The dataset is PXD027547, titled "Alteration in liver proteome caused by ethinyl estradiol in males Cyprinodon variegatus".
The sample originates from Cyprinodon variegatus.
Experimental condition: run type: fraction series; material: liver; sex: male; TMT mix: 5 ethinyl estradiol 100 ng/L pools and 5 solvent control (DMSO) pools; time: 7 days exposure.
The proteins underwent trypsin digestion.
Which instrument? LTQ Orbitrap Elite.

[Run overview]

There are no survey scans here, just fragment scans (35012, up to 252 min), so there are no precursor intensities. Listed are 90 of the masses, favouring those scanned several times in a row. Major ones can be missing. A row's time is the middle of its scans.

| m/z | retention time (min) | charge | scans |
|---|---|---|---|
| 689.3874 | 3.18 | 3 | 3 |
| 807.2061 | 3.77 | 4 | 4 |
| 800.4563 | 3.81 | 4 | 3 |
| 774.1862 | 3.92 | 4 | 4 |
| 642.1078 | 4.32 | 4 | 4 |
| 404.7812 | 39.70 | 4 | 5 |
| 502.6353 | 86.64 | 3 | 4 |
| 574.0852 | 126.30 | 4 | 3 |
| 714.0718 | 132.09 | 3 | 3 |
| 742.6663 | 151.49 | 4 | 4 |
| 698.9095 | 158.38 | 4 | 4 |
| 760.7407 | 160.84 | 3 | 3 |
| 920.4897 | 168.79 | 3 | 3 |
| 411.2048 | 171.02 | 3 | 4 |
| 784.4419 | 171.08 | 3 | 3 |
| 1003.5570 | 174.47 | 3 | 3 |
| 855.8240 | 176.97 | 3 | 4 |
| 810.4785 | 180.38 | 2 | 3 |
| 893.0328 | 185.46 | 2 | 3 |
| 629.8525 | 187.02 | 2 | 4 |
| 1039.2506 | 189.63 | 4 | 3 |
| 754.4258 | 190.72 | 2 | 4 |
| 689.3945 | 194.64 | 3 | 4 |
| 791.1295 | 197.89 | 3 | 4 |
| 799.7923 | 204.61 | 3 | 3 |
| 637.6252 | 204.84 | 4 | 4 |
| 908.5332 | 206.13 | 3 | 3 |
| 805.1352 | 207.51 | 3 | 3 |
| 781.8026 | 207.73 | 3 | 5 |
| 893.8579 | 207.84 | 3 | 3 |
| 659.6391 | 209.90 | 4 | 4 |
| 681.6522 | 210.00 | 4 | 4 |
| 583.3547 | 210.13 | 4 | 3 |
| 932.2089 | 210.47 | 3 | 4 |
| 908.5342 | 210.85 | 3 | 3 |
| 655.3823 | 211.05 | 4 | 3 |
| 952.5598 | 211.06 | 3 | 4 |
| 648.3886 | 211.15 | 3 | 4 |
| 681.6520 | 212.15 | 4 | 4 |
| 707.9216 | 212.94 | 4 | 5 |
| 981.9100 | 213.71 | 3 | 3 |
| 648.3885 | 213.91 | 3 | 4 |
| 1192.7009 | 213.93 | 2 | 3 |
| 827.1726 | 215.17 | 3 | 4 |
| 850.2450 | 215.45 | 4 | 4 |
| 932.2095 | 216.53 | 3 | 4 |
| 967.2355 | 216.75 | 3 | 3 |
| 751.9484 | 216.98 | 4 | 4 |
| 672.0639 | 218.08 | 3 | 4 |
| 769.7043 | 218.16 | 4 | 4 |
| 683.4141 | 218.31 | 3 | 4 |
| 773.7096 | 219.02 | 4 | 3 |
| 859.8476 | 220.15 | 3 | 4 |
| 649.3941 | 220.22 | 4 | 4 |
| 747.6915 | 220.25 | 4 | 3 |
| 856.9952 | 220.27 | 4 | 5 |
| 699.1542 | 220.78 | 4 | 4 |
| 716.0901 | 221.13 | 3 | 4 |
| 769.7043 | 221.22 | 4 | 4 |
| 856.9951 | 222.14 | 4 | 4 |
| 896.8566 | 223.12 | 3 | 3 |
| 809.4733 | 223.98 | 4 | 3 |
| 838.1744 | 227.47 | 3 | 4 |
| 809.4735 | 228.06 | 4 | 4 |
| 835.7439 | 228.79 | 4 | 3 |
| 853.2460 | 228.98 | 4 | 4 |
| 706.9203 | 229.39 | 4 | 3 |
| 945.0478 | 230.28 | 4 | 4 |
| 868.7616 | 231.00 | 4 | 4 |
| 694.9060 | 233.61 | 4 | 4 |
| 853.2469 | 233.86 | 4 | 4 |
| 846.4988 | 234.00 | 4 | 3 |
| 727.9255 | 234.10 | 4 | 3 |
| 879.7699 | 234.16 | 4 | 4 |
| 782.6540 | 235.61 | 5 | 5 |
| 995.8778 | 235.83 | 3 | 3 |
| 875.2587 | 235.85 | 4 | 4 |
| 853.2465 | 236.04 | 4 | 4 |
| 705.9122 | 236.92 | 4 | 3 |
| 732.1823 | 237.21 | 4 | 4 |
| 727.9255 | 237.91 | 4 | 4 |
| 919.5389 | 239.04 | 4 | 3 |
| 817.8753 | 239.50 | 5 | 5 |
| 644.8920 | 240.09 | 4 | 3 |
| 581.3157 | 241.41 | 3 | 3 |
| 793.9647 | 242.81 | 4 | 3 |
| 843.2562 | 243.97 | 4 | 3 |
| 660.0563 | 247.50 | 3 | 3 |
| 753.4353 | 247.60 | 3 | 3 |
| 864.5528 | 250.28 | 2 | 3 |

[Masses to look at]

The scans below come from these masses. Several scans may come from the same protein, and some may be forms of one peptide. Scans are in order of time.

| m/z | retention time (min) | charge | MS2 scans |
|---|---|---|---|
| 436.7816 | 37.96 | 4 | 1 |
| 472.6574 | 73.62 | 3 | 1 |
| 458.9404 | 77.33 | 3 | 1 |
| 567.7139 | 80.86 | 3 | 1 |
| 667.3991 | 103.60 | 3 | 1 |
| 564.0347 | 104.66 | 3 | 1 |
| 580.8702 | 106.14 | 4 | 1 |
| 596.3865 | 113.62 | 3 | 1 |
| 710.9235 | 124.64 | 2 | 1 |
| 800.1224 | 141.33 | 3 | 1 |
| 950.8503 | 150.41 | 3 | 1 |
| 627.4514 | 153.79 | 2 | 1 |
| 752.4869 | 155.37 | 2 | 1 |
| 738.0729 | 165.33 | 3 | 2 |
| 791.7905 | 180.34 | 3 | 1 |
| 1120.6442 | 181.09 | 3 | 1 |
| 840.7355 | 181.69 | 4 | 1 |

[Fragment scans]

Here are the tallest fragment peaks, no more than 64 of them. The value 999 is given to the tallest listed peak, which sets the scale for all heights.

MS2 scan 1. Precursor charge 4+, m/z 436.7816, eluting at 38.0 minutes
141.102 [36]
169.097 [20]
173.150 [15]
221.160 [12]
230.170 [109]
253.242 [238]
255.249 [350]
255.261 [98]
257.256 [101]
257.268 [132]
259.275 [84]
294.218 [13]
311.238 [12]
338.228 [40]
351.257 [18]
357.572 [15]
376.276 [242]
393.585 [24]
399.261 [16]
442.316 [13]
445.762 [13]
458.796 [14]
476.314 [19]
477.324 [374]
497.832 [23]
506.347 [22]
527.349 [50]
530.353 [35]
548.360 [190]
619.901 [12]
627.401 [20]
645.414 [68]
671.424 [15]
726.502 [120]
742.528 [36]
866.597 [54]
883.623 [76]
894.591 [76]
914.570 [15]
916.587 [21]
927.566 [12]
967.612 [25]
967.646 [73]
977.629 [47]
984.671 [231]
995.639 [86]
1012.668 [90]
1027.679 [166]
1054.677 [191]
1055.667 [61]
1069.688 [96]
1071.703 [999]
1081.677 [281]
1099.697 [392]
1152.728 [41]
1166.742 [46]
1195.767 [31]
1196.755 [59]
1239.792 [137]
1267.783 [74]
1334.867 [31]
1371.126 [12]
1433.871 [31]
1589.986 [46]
Peptide call: [+229.1629]-K[+229.1629]RPATSPATK[+229.1629], 0.99
Source protein: Nucleophosmin 1a (A0A3Q2GFJ3)
Interpreted peaks: a6 = 1071.703, b6 = 1099.697, y2 = 477.324, y1 = 376.276, a5 = 984.671, y3 = 548.360, a8 = 1239.792, b2-NH3 = 726.502, intact tag = 230.170, b5 = 1012.668, b5-NH3 = 995.639, b4-NH3 = 894.591, b8 = 1267.783, y4 = 645.414, b7 = 1196.755, b5+++ = 338.228, y3-H2O = 530.353, b5-H2O++ = 497.832, y4-H2O = 627.401, b1++ = 294.218

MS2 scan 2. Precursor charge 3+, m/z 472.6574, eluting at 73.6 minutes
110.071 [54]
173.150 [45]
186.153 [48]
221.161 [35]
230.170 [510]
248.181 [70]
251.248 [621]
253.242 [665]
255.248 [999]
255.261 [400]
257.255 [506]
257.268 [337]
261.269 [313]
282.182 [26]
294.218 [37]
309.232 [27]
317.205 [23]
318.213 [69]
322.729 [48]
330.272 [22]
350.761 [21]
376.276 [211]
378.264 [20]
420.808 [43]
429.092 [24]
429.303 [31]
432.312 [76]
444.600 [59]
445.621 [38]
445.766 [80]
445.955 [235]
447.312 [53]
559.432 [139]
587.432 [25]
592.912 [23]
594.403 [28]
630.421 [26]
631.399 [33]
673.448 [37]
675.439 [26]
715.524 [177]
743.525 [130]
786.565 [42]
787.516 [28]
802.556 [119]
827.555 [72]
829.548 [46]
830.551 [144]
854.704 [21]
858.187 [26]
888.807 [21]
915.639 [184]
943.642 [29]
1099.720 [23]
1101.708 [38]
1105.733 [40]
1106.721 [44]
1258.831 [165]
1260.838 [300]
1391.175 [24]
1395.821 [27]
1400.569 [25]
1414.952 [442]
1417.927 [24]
Peptide call: [+229.1629]-K[+229.1629]GVSLPK[+229.1629], 0.90
Source protein: Nucleophosmin 1a (A0A3Q2GFJ3)
Interpreted peaks: intact tag = 230.170, y1 = 376.276, a5 = 915.639, a3 = 715.524, b4 = 830.551, a1 = 559.432, b3 = 743.525, a4 = 802.556, b2++ = 322.729, y6 = 829.548, y4 = 673.448, b1++ = 294.218, b5 = 943.642, b1 = 587.432

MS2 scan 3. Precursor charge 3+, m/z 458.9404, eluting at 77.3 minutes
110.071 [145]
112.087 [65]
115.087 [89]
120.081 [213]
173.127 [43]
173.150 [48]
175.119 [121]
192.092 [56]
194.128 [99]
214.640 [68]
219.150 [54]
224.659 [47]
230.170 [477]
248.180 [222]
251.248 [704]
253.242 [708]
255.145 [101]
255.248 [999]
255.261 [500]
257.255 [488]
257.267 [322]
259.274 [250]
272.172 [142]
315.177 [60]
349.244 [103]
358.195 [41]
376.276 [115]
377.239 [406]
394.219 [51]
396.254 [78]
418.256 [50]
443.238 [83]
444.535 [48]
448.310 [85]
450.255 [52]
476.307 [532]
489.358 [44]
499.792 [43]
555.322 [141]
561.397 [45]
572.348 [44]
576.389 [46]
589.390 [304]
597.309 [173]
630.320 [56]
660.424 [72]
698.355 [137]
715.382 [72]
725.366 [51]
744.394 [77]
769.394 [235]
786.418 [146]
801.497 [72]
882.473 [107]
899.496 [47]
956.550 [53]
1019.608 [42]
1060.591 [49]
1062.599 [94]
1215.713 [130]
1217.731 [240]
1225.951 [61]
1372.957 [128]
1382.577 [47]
Peptide call: [+229.1629]-FVLATGERPR, 0.99
Source protein: thioredoxin-disulfide reductase (NADPH) (A0A3Q2C8C1)
Interpreted peaks: b2 = 476.307, intact tag = 230.170, b1 = 377.239, b3 = 589.390, y7-NH3 = 769.394, immonium F = 120.081, y5-NH3 = 597.309, y7 = 786.418, y2 = 272.172, y6-NH3 = 698.355, y1 = 175.119, y8-NH3 = 882.473, a1 = 349.244, y2-NH3 = 255.145, a2 = 448.310, y6 = 715.382, b4 = 660.424, y3++ = 214.640, immonium R-NH3 = 112.087, y8++ = 450.255, y8 = 899.496, a3 = 561.397, y9++ = 499.792, y6++ = 358.195

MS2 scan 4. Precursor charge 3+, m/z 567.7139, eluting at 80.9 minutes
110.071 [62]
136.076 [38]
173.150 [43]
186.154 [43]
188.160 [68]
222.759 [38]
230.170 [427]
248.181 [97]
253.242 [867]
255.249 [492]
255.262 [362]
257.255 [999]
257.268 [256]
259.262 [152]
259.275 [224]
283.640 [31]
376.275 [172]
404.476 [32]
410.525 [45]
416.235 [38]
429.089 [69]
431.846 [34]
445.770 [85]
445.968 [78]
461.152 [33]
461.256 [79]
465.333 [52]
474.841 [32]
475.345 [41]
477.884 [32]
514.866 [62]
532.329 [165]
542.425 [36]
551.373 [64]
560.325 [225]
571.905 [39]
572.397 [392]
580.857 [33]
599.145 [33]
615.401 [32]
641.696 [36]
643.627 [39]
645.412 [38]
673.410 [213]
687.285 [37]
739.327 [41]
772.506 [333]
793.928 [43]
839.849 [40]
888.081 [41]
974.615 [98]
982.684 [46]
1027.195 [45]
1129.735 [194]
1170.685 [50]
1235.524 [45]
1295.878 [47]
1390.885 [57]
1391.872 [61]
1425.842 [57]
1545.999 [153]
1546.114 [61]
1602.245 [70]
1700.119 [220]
Peptide call: [+229.1629]-GSSVIVK[+229.1629]PVK[+229.1629], 0.99
Source protein: P1, F-box associated domain containing (A0A3Q2CXG2)
Interpreted peaks: intact tag = 230.170, y3 = 572.397, b4 = 560.325, b5 = 673.410, b7 = 1129.735, y1 = 376.275, a4 = 532.329, b3 = 461.256, y5++ = 514.866, y4++ = 465.333, y2 = 475.345, a5 = 645.412

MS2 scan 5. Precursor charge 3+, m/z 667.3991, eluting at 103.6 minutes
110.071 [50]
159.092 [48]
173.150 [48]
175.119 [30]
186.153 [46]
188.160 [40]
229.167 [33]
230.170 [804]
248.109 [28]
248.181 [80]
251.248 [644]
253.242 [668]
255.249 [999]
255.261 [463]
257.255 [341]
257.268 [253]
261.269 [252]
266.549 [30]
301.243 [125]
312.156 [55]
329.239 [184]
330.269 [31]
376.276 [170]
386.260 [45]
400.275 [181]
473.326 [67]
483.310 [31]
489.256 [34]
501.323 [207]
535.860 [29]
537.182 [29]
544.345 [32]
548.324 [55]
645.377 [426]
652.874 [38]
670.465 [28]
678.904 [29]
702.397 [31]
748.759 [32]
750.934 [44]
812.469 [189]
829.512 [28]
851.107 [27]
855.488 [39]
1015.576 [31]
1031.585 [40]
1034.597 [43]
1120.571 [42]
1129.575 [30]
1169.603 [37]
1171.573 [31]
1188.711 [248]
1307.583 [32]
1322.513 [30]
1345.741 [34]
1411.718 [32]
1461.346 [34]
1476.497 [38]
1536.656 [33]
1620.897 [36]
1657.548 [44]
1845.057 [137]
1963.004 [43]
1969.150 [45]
Peptide call: [+229.1629]-VATPVDWK[+229.1629]PGDK[+229.1629], 0.99
Source protein: Peroxiredoxin-6 (A0A3Q2E494)
Interpreted peaks: intact tag = 230.170, y4 = 645.377, y6 = 1188.711, b3 = 501.323, b6 = 812.469, b1 = 329.239, b2 = 400.275, y1 = 376.276, a1 = 301.243, a3 = 473.326, y3 = 548.324, int PVD = 312.156, immonium W = 159.092, int PVDWK[+229.1629] = 855.488, b3-H2O = 483.310

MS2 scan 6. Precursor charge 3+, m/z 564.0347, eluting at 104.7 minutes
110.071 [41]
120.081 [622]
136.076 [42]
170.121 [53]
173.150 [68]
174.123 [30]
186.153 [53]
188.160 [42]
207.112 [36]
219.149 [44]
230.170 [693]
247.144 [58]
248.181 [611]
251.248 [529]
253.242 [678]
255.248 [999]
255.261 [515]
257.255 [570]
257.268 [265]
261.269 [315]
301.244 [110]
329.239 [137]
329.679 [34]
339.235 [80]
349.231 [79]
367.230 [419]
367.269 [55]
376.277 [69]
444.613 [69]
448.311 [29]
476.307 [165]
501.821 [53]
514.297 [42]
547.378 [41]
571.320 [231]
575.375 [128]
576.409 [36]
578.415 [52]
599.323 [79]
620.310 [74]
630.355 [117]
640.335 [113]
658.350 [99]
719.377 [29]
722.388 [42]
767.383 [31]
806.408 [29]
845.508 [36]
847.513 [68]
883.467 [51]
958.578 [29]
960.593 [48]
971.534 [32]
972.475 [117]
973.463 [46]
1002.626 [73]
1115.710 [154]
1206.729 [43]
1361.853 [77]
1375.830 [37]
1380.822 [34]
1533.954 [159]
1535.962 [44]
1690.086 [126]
Peptide call: [+229.1629]-VFVIGPDK[+229.1629]K[+229.1629], 0.75; else something unlisted, 0.25
Source protein: Peroxiredoxin-6 (A0A3Q2E494), if the peptide is right
Interpreted peaks: intact tag = 230.170, immonium F = 120.081, b2 = 476.307, y6 = 1115.710, b1 = 329.239, b3 = 575.375, prec = 1690.086, a1 = 301.244, y8 = 1361.853, y5 = 1002.626, y1 = 376.277, y2++ = 367.269, y5++ = 501.821, a3 = 547.378, a2 = 448.311

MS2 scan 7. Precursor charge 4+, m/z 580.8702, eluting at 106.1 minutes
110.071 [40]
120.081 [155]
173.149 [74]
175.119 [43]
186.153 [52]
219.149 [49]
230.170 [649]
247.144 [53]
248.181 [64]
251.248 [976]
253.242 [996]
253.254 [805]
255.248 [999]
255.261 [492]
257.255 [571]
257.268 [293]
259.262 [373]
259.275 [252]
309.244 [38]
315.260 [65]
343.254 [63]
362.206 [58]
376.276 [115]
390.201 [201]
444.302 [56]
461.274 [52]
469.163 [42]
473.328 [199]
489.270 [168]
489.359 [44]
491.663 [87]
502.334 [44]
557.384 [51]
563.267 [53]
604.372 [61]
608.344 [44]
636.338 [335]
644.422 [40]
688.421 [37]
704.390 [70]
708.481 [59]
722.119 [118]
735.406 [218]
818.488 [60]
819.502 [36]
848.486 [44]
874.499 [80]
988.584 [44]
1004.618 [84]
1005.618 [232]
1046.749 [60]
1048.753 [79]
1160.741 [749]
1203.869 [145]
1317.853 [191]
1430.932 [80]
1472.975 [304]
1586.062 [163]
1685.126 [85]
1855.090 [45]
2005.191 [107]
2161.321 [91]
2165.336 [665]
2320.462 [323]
Peptide call: [+229.1629]-C[+57.0215]VFVIGPDK[+229.1629]K[+229.1629]LK[+229.1629], 0.99
Source protein: Peroxiredoxin-6 (A0A3Q2E494)
Interpreted peaks: intact tag = 230.170, b3 = 636.338, prec = 2320.462, y7 = 1472.975, b4 = 735.406, b1 = 390.201, b2 = 489.270, y8 = 1586.062, immonium F = 120.081, y4 = 1203.869, y1 = 376.276, y7+++ = 491.663, y9 = 1685.126, y6++ = 708.481, a1 = 362.206, a2 = 461.274, y2 = 489.359, b5 = 848.486, a3 = 608.344, y11+++ = 644.422

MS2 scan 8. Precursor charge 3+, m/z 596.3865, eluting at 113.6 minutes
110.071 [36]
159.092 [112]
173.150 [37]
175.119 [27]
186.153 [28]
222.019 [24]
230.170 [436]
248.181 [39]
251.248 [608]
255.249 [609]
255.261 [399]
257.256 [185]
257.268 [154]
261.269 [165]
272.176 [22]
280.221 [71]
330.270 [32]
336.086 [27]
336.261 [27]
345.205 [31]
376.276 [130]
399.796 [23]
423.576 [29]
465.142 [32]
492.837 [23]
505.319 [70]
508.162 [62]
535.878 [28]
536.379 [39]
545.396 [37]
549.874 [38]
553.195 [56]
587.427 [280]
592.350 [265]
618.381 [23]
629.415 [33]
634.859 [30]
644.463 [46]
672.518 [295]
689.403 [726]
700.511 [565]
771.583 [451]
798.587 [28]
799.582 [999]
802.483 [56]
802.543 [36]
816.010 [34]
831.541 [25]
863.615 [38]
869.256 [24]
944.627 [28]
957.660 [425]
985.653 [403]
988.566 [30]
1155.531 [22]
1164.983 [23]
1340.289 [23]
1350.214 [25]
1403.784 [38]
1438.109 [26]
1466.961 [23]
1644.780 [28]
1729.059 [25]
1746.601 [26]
Peptide call: [+229.1629]-K[+229.1629]LVWIPSEK[+229.1629], 0.99
Source protein: Myosin, heavy chain 11a, smooth muscle (A0A3Q2CT38)
Interpreted peaks: b3 = 799.582, y4 = 689.403, b2 = 700.511, a3 = 771.583, intact tag = 230.170, a4 = 957.660, b4 = 985.653, a2 = 672.518, b1 = 587.427, y3 = 592.350, y1 = 376.276, immonium W = 159.092, y2 = 505.319, y5 = 802.483, b5++ = 549.874, y4++ = 345.205, y6 = 988.566

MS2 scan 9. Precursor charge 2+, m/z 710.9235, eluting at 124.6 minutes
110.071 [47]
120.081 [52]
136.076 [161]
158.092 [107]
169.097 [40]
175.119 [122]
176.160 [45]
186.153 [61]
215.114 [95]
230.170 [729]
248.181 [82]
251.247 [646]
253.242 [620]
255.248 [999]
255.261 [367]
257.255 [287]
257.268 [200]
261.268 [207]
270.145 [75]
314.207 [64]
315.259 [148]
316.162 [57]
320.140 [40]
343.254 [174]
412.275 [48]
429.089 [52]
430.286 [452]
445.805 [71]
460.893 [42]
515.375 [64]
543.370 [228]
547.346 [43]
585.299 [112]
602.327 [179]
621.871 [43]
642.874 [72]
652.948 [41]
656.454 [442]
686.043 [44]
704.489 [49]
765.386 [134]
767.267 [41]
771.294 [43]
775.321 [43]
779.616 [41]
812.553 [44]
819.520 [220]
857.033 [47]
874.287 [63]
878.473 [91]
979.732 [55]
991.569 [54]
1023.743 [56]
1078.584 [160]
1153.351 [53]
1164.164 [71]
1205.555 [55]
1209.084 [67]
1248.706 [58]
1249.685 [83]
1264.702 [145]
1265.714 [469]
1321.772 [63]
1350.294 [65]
Peptide call: [+229.1629]-LSILYPATTGR, 0.90; else [+229.1629]-LSLLYPATTGR, 0.10
Source protein: Peroxiredoxin-6 (A0A3Q2E494)
Interpreted peaks (best match): intact tag = 230.170, b2 = 430.286, b4 = 656.454, b3 = 543.370, b5 = 819.520, y6 = 602.327, b1 = 343.254, immonium Y = 136.076, y10 = 1078.584, a1 = 315.259, y7 = 765.386, y1 = 175.119, y6-NH3 = 585.299, y1-NH3 = 158.092, y2-NH3 = 215.114, y8 = 878.473, int PAT = 270.145, int SIL = 314.207, a3 = 515.375, y3-NH3 = 316.162, b2-H2O = 412.275

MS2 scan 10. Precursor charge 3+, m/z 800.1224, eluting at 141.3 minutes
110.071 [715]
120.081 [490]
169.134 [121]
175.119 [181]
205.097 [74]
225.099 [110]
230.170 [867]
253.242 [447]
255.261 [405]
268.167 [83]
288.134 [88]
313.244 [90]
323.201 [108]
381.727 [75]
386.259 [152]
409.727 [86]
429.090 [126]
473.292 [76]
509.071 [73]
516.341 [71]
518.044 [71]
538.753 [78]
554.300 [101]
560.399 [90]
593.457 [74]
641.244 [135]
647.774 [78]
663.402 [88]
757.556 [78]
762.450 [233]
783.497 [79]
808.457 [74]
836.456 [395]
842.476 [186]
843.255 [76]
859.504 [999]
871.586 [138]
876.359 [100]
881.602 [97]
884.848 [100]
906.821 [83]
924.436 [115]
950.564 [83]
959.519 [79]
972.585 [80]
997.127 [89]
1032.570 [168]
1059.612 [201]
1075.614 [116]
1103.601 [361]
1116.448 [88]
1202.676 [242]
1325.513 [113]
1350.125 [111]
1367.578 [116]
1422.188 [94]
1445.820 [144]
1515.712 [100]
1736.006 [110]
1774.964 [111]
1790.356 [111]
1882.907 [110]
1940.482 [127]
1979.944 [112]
Peptide call: [+42.0106]-MFGTK[+229.1629]PVAVHSIPPYTLIR, 0.99
Source protein: Nicotinate-nucleotide pyrophosphorylase [carboxylating] (A0A3Q2CLD9)
Interpreted peaks: y7 = 859.504, intact tag = 230.170, immonium H = 110.071, immonium F = 120.081, b5 = 836.456, b8 = 1103.601, b9 = 1202.676, y6 = 762.450, y9 = 1059.612, y7-NH3 = 842.476, y1 = 175.119, b7 = 1032.570, a8 = 1075.614, int HS = 225.099, int FGTK[+229.1629] = 663.402, b5-H2O++ = 409.727, int PVA = 268.167, y8 = 972.585, y6++ = 381.727, a5 = 808.457, int FG = 205.097

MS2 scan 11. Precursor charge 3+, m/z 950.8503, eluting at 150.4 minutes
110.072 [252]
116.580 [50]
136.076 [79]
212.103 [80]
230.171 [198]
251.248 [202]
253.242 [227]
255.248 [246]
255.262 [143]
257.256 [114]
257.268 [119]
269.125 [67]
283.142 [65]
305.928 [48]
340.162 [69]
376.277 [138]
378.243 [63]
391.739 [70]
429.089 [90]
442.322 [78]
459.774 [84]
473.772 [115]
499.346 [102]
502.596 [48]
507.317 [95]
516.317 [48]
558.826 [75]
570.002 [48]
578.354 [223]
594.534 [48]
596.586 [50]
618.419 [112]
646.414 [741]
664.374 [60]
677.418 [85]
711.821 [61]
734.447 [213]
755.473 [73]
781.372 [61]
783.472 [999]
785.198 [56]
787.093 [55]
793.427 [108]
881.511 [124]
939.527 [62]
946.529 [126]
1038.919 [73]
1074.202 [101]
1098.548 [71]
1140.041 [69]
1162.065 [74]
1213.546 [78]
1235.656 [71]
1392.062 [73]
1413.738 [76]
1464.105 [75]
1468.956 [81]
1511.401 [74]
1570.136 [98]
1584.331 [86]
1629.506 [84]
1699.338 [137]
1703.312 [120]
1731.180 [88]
Peptide call: [+229.1629]-VIGFHYLGPNAGEVTQGFGVAMK[+229.1629], 0.99
Source protein: thioredoxin-disulfide reductase (NADPH) (A0A3Q2C8C1)
Interpreted peaks: b5 = 783.472, b4 = 646.414, immonium H = 110.072, y3 = 578.354, y5 = 734.447, intact tag = 230.171, y1 = 376.277, b6 = 946.529, y6 = 881.511, b6++ = 473.772, a4 = 618.419, b3 = 499.346, y2 = 507.317, y4 = 677.418, int PN = 212.103, immonium Y = 136.076, b2 = 442.322, b8++ = 558.826, a5 = 755.473, int GPNA = 340.162, int GPN = 269.125, int PNA = 283.142, b10++ = 664.374

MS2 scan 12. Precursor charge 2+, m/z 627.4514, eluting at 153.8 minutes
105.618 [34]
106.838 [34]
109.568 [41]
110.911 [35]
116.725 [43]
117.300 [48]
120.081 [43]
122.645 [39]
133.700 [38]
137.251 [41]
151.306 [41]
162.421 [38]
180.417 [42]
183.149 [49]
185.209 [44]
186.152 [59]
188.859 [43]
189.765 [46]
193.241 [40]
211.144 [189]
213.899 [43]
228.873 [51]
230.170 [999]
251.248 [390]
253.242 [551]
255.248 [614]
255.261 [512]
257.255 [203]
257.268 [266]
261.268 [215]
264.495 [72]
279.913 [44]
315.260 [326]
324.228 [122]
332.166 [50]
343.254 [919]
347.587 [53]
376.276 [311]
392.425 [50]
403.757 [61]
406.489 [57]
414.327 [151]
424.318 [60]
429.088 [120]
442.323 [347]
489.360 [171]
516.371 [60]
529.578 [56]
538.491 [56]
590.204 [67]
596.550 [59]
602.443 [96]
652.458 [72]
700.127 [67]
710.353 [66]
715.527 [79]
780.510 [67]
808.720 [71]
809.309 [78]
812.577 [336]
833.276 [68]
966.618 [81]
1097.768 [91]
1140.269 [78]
Peptide call: [+229.1629]-LVPLILK[+229.1629], 0.50; else [+229.1629]-LVPLLLK[+229.1629], 0.50
Source protein: Cytosolic phospholipase A2 gamma-like (A0A3Q2CTR4)
Interpreted peaks (best match): intact tag = 230.170, b1 = 343.254, b2 = 442.323, y5 = 812.577, a1 = 315.260, y1 = 376.276, y2 = 489.360, a2 = 414.327, int PLI = 324.228, y3 = 602.443, y4 = 715.527, b4 = 652.458

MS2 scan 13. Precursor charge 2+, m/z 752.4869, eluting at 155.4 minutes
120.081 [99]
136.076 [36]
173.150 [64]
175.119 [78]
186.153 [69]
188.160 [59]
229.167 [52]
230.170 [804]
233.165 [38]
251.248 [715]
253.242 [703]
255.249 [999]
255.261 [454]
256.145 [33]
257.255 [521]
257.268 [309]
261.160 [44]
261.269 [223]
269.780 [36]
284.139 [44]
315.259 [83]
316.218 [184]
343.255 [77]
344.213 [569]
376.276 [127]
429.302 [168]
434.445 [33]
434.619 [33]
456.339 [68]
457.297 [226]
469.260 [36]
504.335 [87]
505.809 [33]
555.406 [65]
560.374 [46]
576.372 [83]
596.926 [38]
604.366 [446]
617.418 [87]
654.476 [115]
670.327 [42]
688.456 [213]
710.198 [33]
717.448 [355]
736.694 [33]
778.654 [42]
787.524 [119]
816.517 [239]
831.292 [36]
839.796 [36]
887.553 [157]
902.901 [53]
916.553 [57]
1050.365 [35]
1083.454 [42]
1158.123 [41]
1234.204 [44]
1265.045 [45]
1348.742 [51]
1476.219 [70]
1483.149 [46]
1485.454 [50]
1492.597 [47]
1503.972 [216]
Peptide call: [+229.1629]-NIFLVALQK[+229.1629], 0.99
Source protein: Signal peptidase complex subunit 2 (A0A3Q2DFQ4)
Interpreted peaks: intact tag = 230.170, b1 = 344.213, b3 = 604.366, b4 = 717.448, b5 = 816.517, b2 = 457.297, prec = 1503.972, y4 = 688.456, a1 = 316.218, a2 = 429.302, b6 = 887.553, y1 = 376.276, y5 = 787.524, immonium F = 120.081, y3 = 617.418, y2 = 504.335, a3 = 576.372

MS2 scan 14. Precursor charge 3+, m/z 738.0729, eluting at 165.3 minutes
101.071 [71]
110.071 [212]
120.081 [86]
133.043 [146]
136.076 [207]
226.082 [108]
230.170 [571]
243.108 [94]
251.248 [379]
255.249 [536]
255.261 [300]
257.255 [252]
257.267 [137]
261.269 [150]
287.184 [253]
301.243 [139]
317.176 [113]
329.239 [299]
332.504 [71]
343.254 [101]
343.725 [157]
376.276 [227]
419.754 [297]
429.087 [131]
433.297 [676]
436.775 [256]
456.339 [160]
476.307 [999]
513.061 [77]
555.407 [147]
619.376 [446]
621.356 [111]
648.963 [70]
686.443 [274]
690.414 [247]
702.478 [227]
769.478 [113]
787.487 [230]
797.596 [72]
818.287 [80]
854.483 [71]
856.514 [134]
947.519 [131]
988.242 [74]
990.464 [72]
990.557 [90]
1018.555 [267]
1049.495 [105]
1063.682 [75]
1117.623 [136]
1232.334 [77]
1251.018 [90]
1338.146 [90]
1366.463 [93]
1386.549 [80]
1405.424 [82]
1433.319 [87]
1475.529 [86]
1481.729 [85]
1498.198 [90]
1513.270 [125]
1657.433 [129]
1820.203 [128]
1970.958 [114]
Peptide call: [+229.1629]-VFPLTC[+57.0215]AVQNYAWGK[+229.1629], 0.99
Source protein: Mannose-6-phosphate isomerase (A0A3Q2C7M4)
Interpreted peaks: b2 = 476.307, y2 = 433.297, intact tag = 230.170, y3 = 619.376, b1 = 329.239, b4 = 686.443, b7 = 1018.555, y4 = 690.414, b5 = 787.487, y1 = 376.276, immonium Y = 136.076, immonium C(cam) = 133.043, a1 = 301.243, b8 = 1117.623, b6 = 947.519, b5-H2O = 769.478, a7 = 990.557, immonium F = 120.081, immonium Q = 101.071

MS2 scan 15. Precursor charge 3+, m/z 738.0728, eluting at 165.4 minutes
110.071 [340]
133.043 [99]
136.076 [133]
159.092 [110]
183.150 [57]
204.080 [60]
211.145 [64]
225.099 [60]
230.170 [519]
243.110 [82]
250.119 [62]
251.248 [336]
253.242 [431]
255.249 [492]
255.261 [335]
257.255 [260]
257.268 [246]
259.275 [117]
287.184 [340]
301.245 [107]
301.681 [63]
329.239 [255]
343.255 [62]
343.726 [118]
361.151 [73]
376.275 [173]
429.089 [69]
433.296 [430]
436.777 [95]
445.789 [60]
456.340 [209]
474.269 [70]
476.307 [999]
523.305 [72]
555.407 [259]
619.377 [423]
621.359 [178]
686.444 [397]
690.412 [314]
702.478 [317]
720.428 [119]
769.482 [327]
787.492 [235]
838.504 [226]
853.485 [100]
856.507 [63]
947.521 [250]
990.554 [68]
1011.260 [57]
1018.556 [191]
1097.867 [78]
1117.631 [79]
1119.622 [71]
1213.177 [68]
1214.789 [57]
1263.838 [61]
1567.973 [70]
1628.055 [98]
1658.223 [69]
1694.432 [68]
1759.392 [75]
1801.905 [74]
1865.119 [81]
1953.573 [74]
The same precursor as scan 14 and at about the same time. The peaks in common include scan 14's b5, b6, b7, b8, y1, y2, y3 and y4.
Peptide call: [+229.1629]-VFPLTC[+57.0215]AVQNYAWGK[+229.1629], 0.99
Source protein: Mannose-6-phosphate isomerase (A0A3Q2C7M4)
Interpreted peaks: b2 = 476.307, intact tag = 230.170, y2 = 433.296, y3 = 619.377, b4 = 686.444, b5-H2O = 769.482, y4 = 690.412, b1 = 329.239, b6 = 947.521, b5 = 787.492, b7 = 1018.556, y1 = 376.275, immonium Y = 136.076, immonium W = 159.092, a1 = 301.245, y5 = 853.485, immonium C(cam) = 133.043, b8 = 1117.631, y3-NH3++ = 301.681

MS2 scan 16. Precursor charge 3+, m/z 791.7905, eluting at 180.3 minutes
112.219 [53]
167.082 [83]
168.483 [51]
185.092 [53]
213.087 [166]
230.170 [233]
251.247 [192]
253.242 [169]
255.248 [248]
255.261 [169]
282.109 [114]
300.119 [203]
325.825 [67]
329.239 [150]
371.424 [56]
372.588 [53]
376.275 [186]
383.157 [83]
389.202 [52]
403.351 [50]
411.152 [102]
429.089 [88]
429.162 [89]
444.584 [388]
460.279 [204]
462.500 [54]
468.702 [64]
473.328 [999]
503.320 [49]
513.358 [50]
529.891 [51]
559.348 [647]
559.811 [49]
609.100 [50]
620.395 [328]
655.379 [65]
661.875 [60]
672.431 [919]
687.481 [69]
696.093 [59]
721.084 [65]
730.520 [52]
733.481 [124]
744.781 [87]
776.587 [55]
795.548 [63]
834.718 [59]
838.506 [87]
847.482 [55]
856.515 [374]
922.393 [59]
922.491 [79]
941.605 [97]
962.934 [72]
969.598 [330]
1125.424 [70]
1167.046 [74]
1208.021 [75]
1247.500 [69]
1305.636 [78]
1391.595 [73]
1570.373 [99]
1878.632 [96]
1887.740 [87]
Peptide call: [+229.1629]-VMVIPSLPDSEATALFPK[+229.1629], 0.99
Source protein: Peroxiredoxin-6 (A0A3Q2E494)
Interpreted peaks: y2 = 473.328, b4 = 672.431, b3 = 559.348, b6 = 856.515, b7 = 969.598, y3 = 620.395, intact tag = 230.170, b2 = 460.279, int PDS = 300.119, y1 = 376.275, int PD = 213.087, b1 = 329.239, y4 = 733.481, int PDS-H2O = 282.109, a7 = 941.605, int PDSE = 429.162, b6-H2O = 838.506, int PS-H2O = 167.082, int PS = 185.092

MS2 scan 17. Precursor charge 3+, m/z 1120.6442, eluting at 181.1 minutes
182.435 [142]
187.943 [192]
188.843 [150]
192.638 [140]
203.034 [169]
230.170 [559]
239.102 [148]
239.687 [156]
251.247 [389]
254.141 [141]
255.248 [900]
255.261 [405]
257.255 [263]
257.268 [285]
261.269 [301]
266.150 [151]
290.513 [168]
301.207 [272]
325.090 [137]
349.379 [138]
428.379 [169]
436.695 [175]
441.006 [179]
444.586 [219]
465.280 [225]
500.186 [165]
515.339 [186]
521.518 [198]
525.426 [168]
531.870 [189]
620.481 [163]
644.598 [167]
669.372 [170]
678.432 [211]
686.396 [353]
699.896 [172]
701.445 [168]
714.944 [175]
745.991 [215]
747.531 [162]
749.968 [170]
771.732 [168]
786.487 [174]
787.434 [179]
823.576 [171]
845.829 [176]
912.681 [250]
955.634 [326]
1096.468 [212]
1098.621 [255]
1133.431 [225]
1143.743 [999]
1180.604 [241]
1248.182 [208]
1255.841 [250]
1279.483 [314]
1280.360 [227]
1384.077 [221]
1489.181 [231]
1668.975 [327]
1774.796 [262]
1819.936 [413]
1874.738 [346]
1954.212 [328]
Peptide call: [+229.1629]-ATLASLK[+229.1629]PSTLPSVC[+57.0215]LGGFTITPPAVFR, 0.90
Source protein: Nucleophosmin 1a (A0A3Q2GFJ3)
Interpreted peaks: b7 = 1143.743, intact tag = 230.170, y6 = 686.396, b1 = 301.207, b3 = 515.339, y7 = 787.434, b10++ = 714.944, b6 = 786.487, y6-NH3 = 669.372

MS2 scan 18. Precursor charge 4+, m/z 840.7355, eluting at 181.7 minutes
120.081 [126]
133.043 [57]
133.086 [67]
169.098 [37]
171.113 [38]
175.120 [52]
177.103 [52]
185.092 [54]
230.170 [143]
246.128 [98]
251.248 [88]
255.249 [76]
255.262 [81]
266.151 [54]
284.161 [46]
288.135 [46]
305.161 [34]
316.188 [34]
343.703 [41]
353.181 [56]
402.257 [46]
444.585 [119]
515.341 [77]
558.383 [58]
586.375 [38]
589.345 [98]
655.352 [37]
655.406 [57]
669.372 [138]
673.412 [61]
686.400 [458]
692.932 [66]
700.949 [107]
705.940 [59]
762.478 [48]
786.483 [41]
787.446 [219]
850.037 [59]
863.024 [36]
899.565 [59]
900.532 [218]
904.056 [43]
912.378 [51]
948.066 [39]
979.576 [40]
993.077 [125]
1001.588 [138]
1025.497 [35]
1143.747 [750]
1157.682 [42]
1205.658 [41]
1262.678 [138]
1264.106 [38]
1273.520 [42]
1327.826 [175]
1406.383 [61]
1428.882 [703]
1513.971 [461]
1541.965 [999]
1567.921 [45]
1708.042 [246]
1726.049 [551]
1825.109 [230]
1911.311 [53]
The same neutral mass as scan 17, in a different charge state. Shared peaks include that scan's b3, b6, b7, y6 and y7.
Peptide call: [+229.1629]-ATLASLK[+229.1629]PSTLPSVC[+57.0215]LGGFTITPPAVFR, 0.99
Source protein: Nucleophosmin 1a (A0A3Q2GFJ3)
Interpreted peaks: b11 = 1541.965, b7 = 1143.747, b10 = 1428.882, b13 = 1726.049, a11 = 1513.971, y6 = 686.400, b13-H2O = 1708.042, b14 = 1825.109, y7 = 787.446, y8 = 900.532, b9 = 1327.826, intact tag = 230.170, y6-NH3 = 669.372, y9 = 1001.588, y12 = 1262.678, immonium F = 120.081, b15++ = 993.077, y5 = 589.345, b3 = 515.341, b5 = 673.412, b10-H2O++ = 705.940, a4 = 558.383, immonium C(cam) = 133.043, b5-H2O = 655.406, int PS = 185.092, int PPA = 266.151, y1 = 175.120, b11-H2O++ = 762.478, int PSV = 284.161, b2 = 402.257, b14-H2O++ = 904.056, b6 = 786.483, y6++ = 343.703, y11 = 1205.658, b4 = 586.375, int LG = 171.113, int PA = 169.098, int TIT = 316.188, y2-NH3 = 305.161

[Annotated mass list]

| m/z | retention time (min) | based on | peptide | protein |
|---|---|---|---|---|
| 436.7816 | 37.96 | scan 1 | [+229.1629]-K[+229.1629]RPATSPATK[+229.1629] | Nucleophosmin 1a (A0A3Q2GFJ3) |
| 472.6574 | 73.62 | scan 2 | [+229.1629]-K[+229.1629]GVSLPK[+229.1629] | Nucleophosmin 1a (A0A3Q2GFJ3) |
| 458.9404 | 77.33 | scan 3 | [+229.1629]-FVLATGERPR | thioredoxin-disulfide reductase (NADPH) (A0A3Q2C8C1) |
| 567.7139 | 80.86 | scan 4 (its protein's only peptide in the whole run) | [+229.1629]-GSSVIVK[+229.1629]PVK[+229.1629] | P1, F-box associated domain containing (A0A3Q2CXG2) (rests on one peptide) |
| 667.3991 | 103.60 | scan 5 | [+229.1629]-VATPVDWK[+229.1629]PGDK[+229.1629] | Peroxiredoxin-6 (A0A3Q2E494) |
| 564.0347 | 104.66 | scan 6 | [+229.1629]-VFVIGPDK[+229.1629]K[+229.1629] (uncertain) | Peroxiredoxin-6 (A0A3Q2E494), if the peptide is right |
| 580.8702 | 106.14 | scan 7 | [+229.1629]-C[+57.0215]VFVIGPDK[+229.1629]K[+229.1629]LK[+229.1629] | Peroxiredoxin-6 (A0A3Q2E494) |
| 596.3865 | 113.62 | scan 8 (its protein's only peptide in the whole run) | [+229.1629]-K[+229.1629]LVWIPSEK[+229.1629] | Myosin, heavy chain 11a, smooth muscle (A0A3Q2CT38) (rests on one peptide) |
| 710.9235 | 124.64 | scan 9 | [+229.1629]-LSILYPATTGR | Peroxiredoxin-6 (A0A3Q2E494) |
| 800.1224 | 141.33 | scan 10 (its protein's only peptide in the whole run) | [+42.0106]-MFGTK[+229.1629]PVAVHSIPPYTLIR | Nicotinate-nucleotide pyrophosphorylase [carboxylating] (A0A3Q2CLD9) (rests on one peptide) |
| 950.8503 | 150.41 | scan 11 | [+229.1629]-VIGFHYLGPNAGEVTQGFGVAMK[+229.1629] | thioredoxin-disulfide reductase (NADPH) (A0A3Q2C8C1) |
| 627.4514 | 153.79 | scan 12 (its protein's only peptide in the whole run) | [+229.1629]-LVPLILK[+229.1629] (I or L uncertain) | Cytosolic phospholipase A2 gamma-like (A0A3Q2CTR4) (rests on one peptide) |
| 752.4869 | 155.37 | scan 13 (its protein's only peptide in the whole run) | [+229.1629]-NIFLVALQK[+229.1629] | Signal peptidase complex subunit 2 (A0A3Q2DFQ4) (rests on one peptide) |
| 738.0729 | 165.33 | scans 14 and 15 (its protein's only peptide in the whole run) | [+229.1629]-VFPLTC[+57.0215]AVQNYAWGK[+229.1629] | Mannose-6-phosphate isomerase (A0A3Q2C7M4) (rests on one peptide) |
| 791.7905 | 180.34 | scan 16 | [+229.1629]-VMVIPSLPDSEATALFPK[+229.1629] | Peroxiredoxin-6 (A0A3Q2E494) |
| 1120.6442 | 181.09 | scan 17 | [+229.1629]-ATLASLK[+229.1629]PSTLPSVC[+57.0215]LGGFTITPPAVFR | Nucleophosmin 1a (A0A3Q2GFJ3) |
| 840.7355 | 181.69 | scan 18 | [+229.1629]-ATLASLK[+229.1629]PSTLPSVC[+57.0215]LGGFTITPPAVFR | Nucleophosmin 1a (A0A3Q2GFJ3) |

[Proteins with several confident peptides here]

- Scans 1, 2, 17 and 18: 3 peptides of Nucleophosmin 1a (A0A3Q2GFJ3). These scans cover residues 71-98, 144-153 and 255-261 of its 296 residues.
- Scans 3 and 11: 2 peptides of thioredoxin-disulfide reductase (NADPH) (A0A3Q2C8C1). These scans cover residues 260-269 and 538-560 of its 600 residues.
- Scans 5, 7, 9 and 16: 4 peptides of Peroxiredoxin-6 (A0A3Q2E494). These scans cover residues 131-153 and 173-202 of its 221 residues. Scan 6 may belong here too.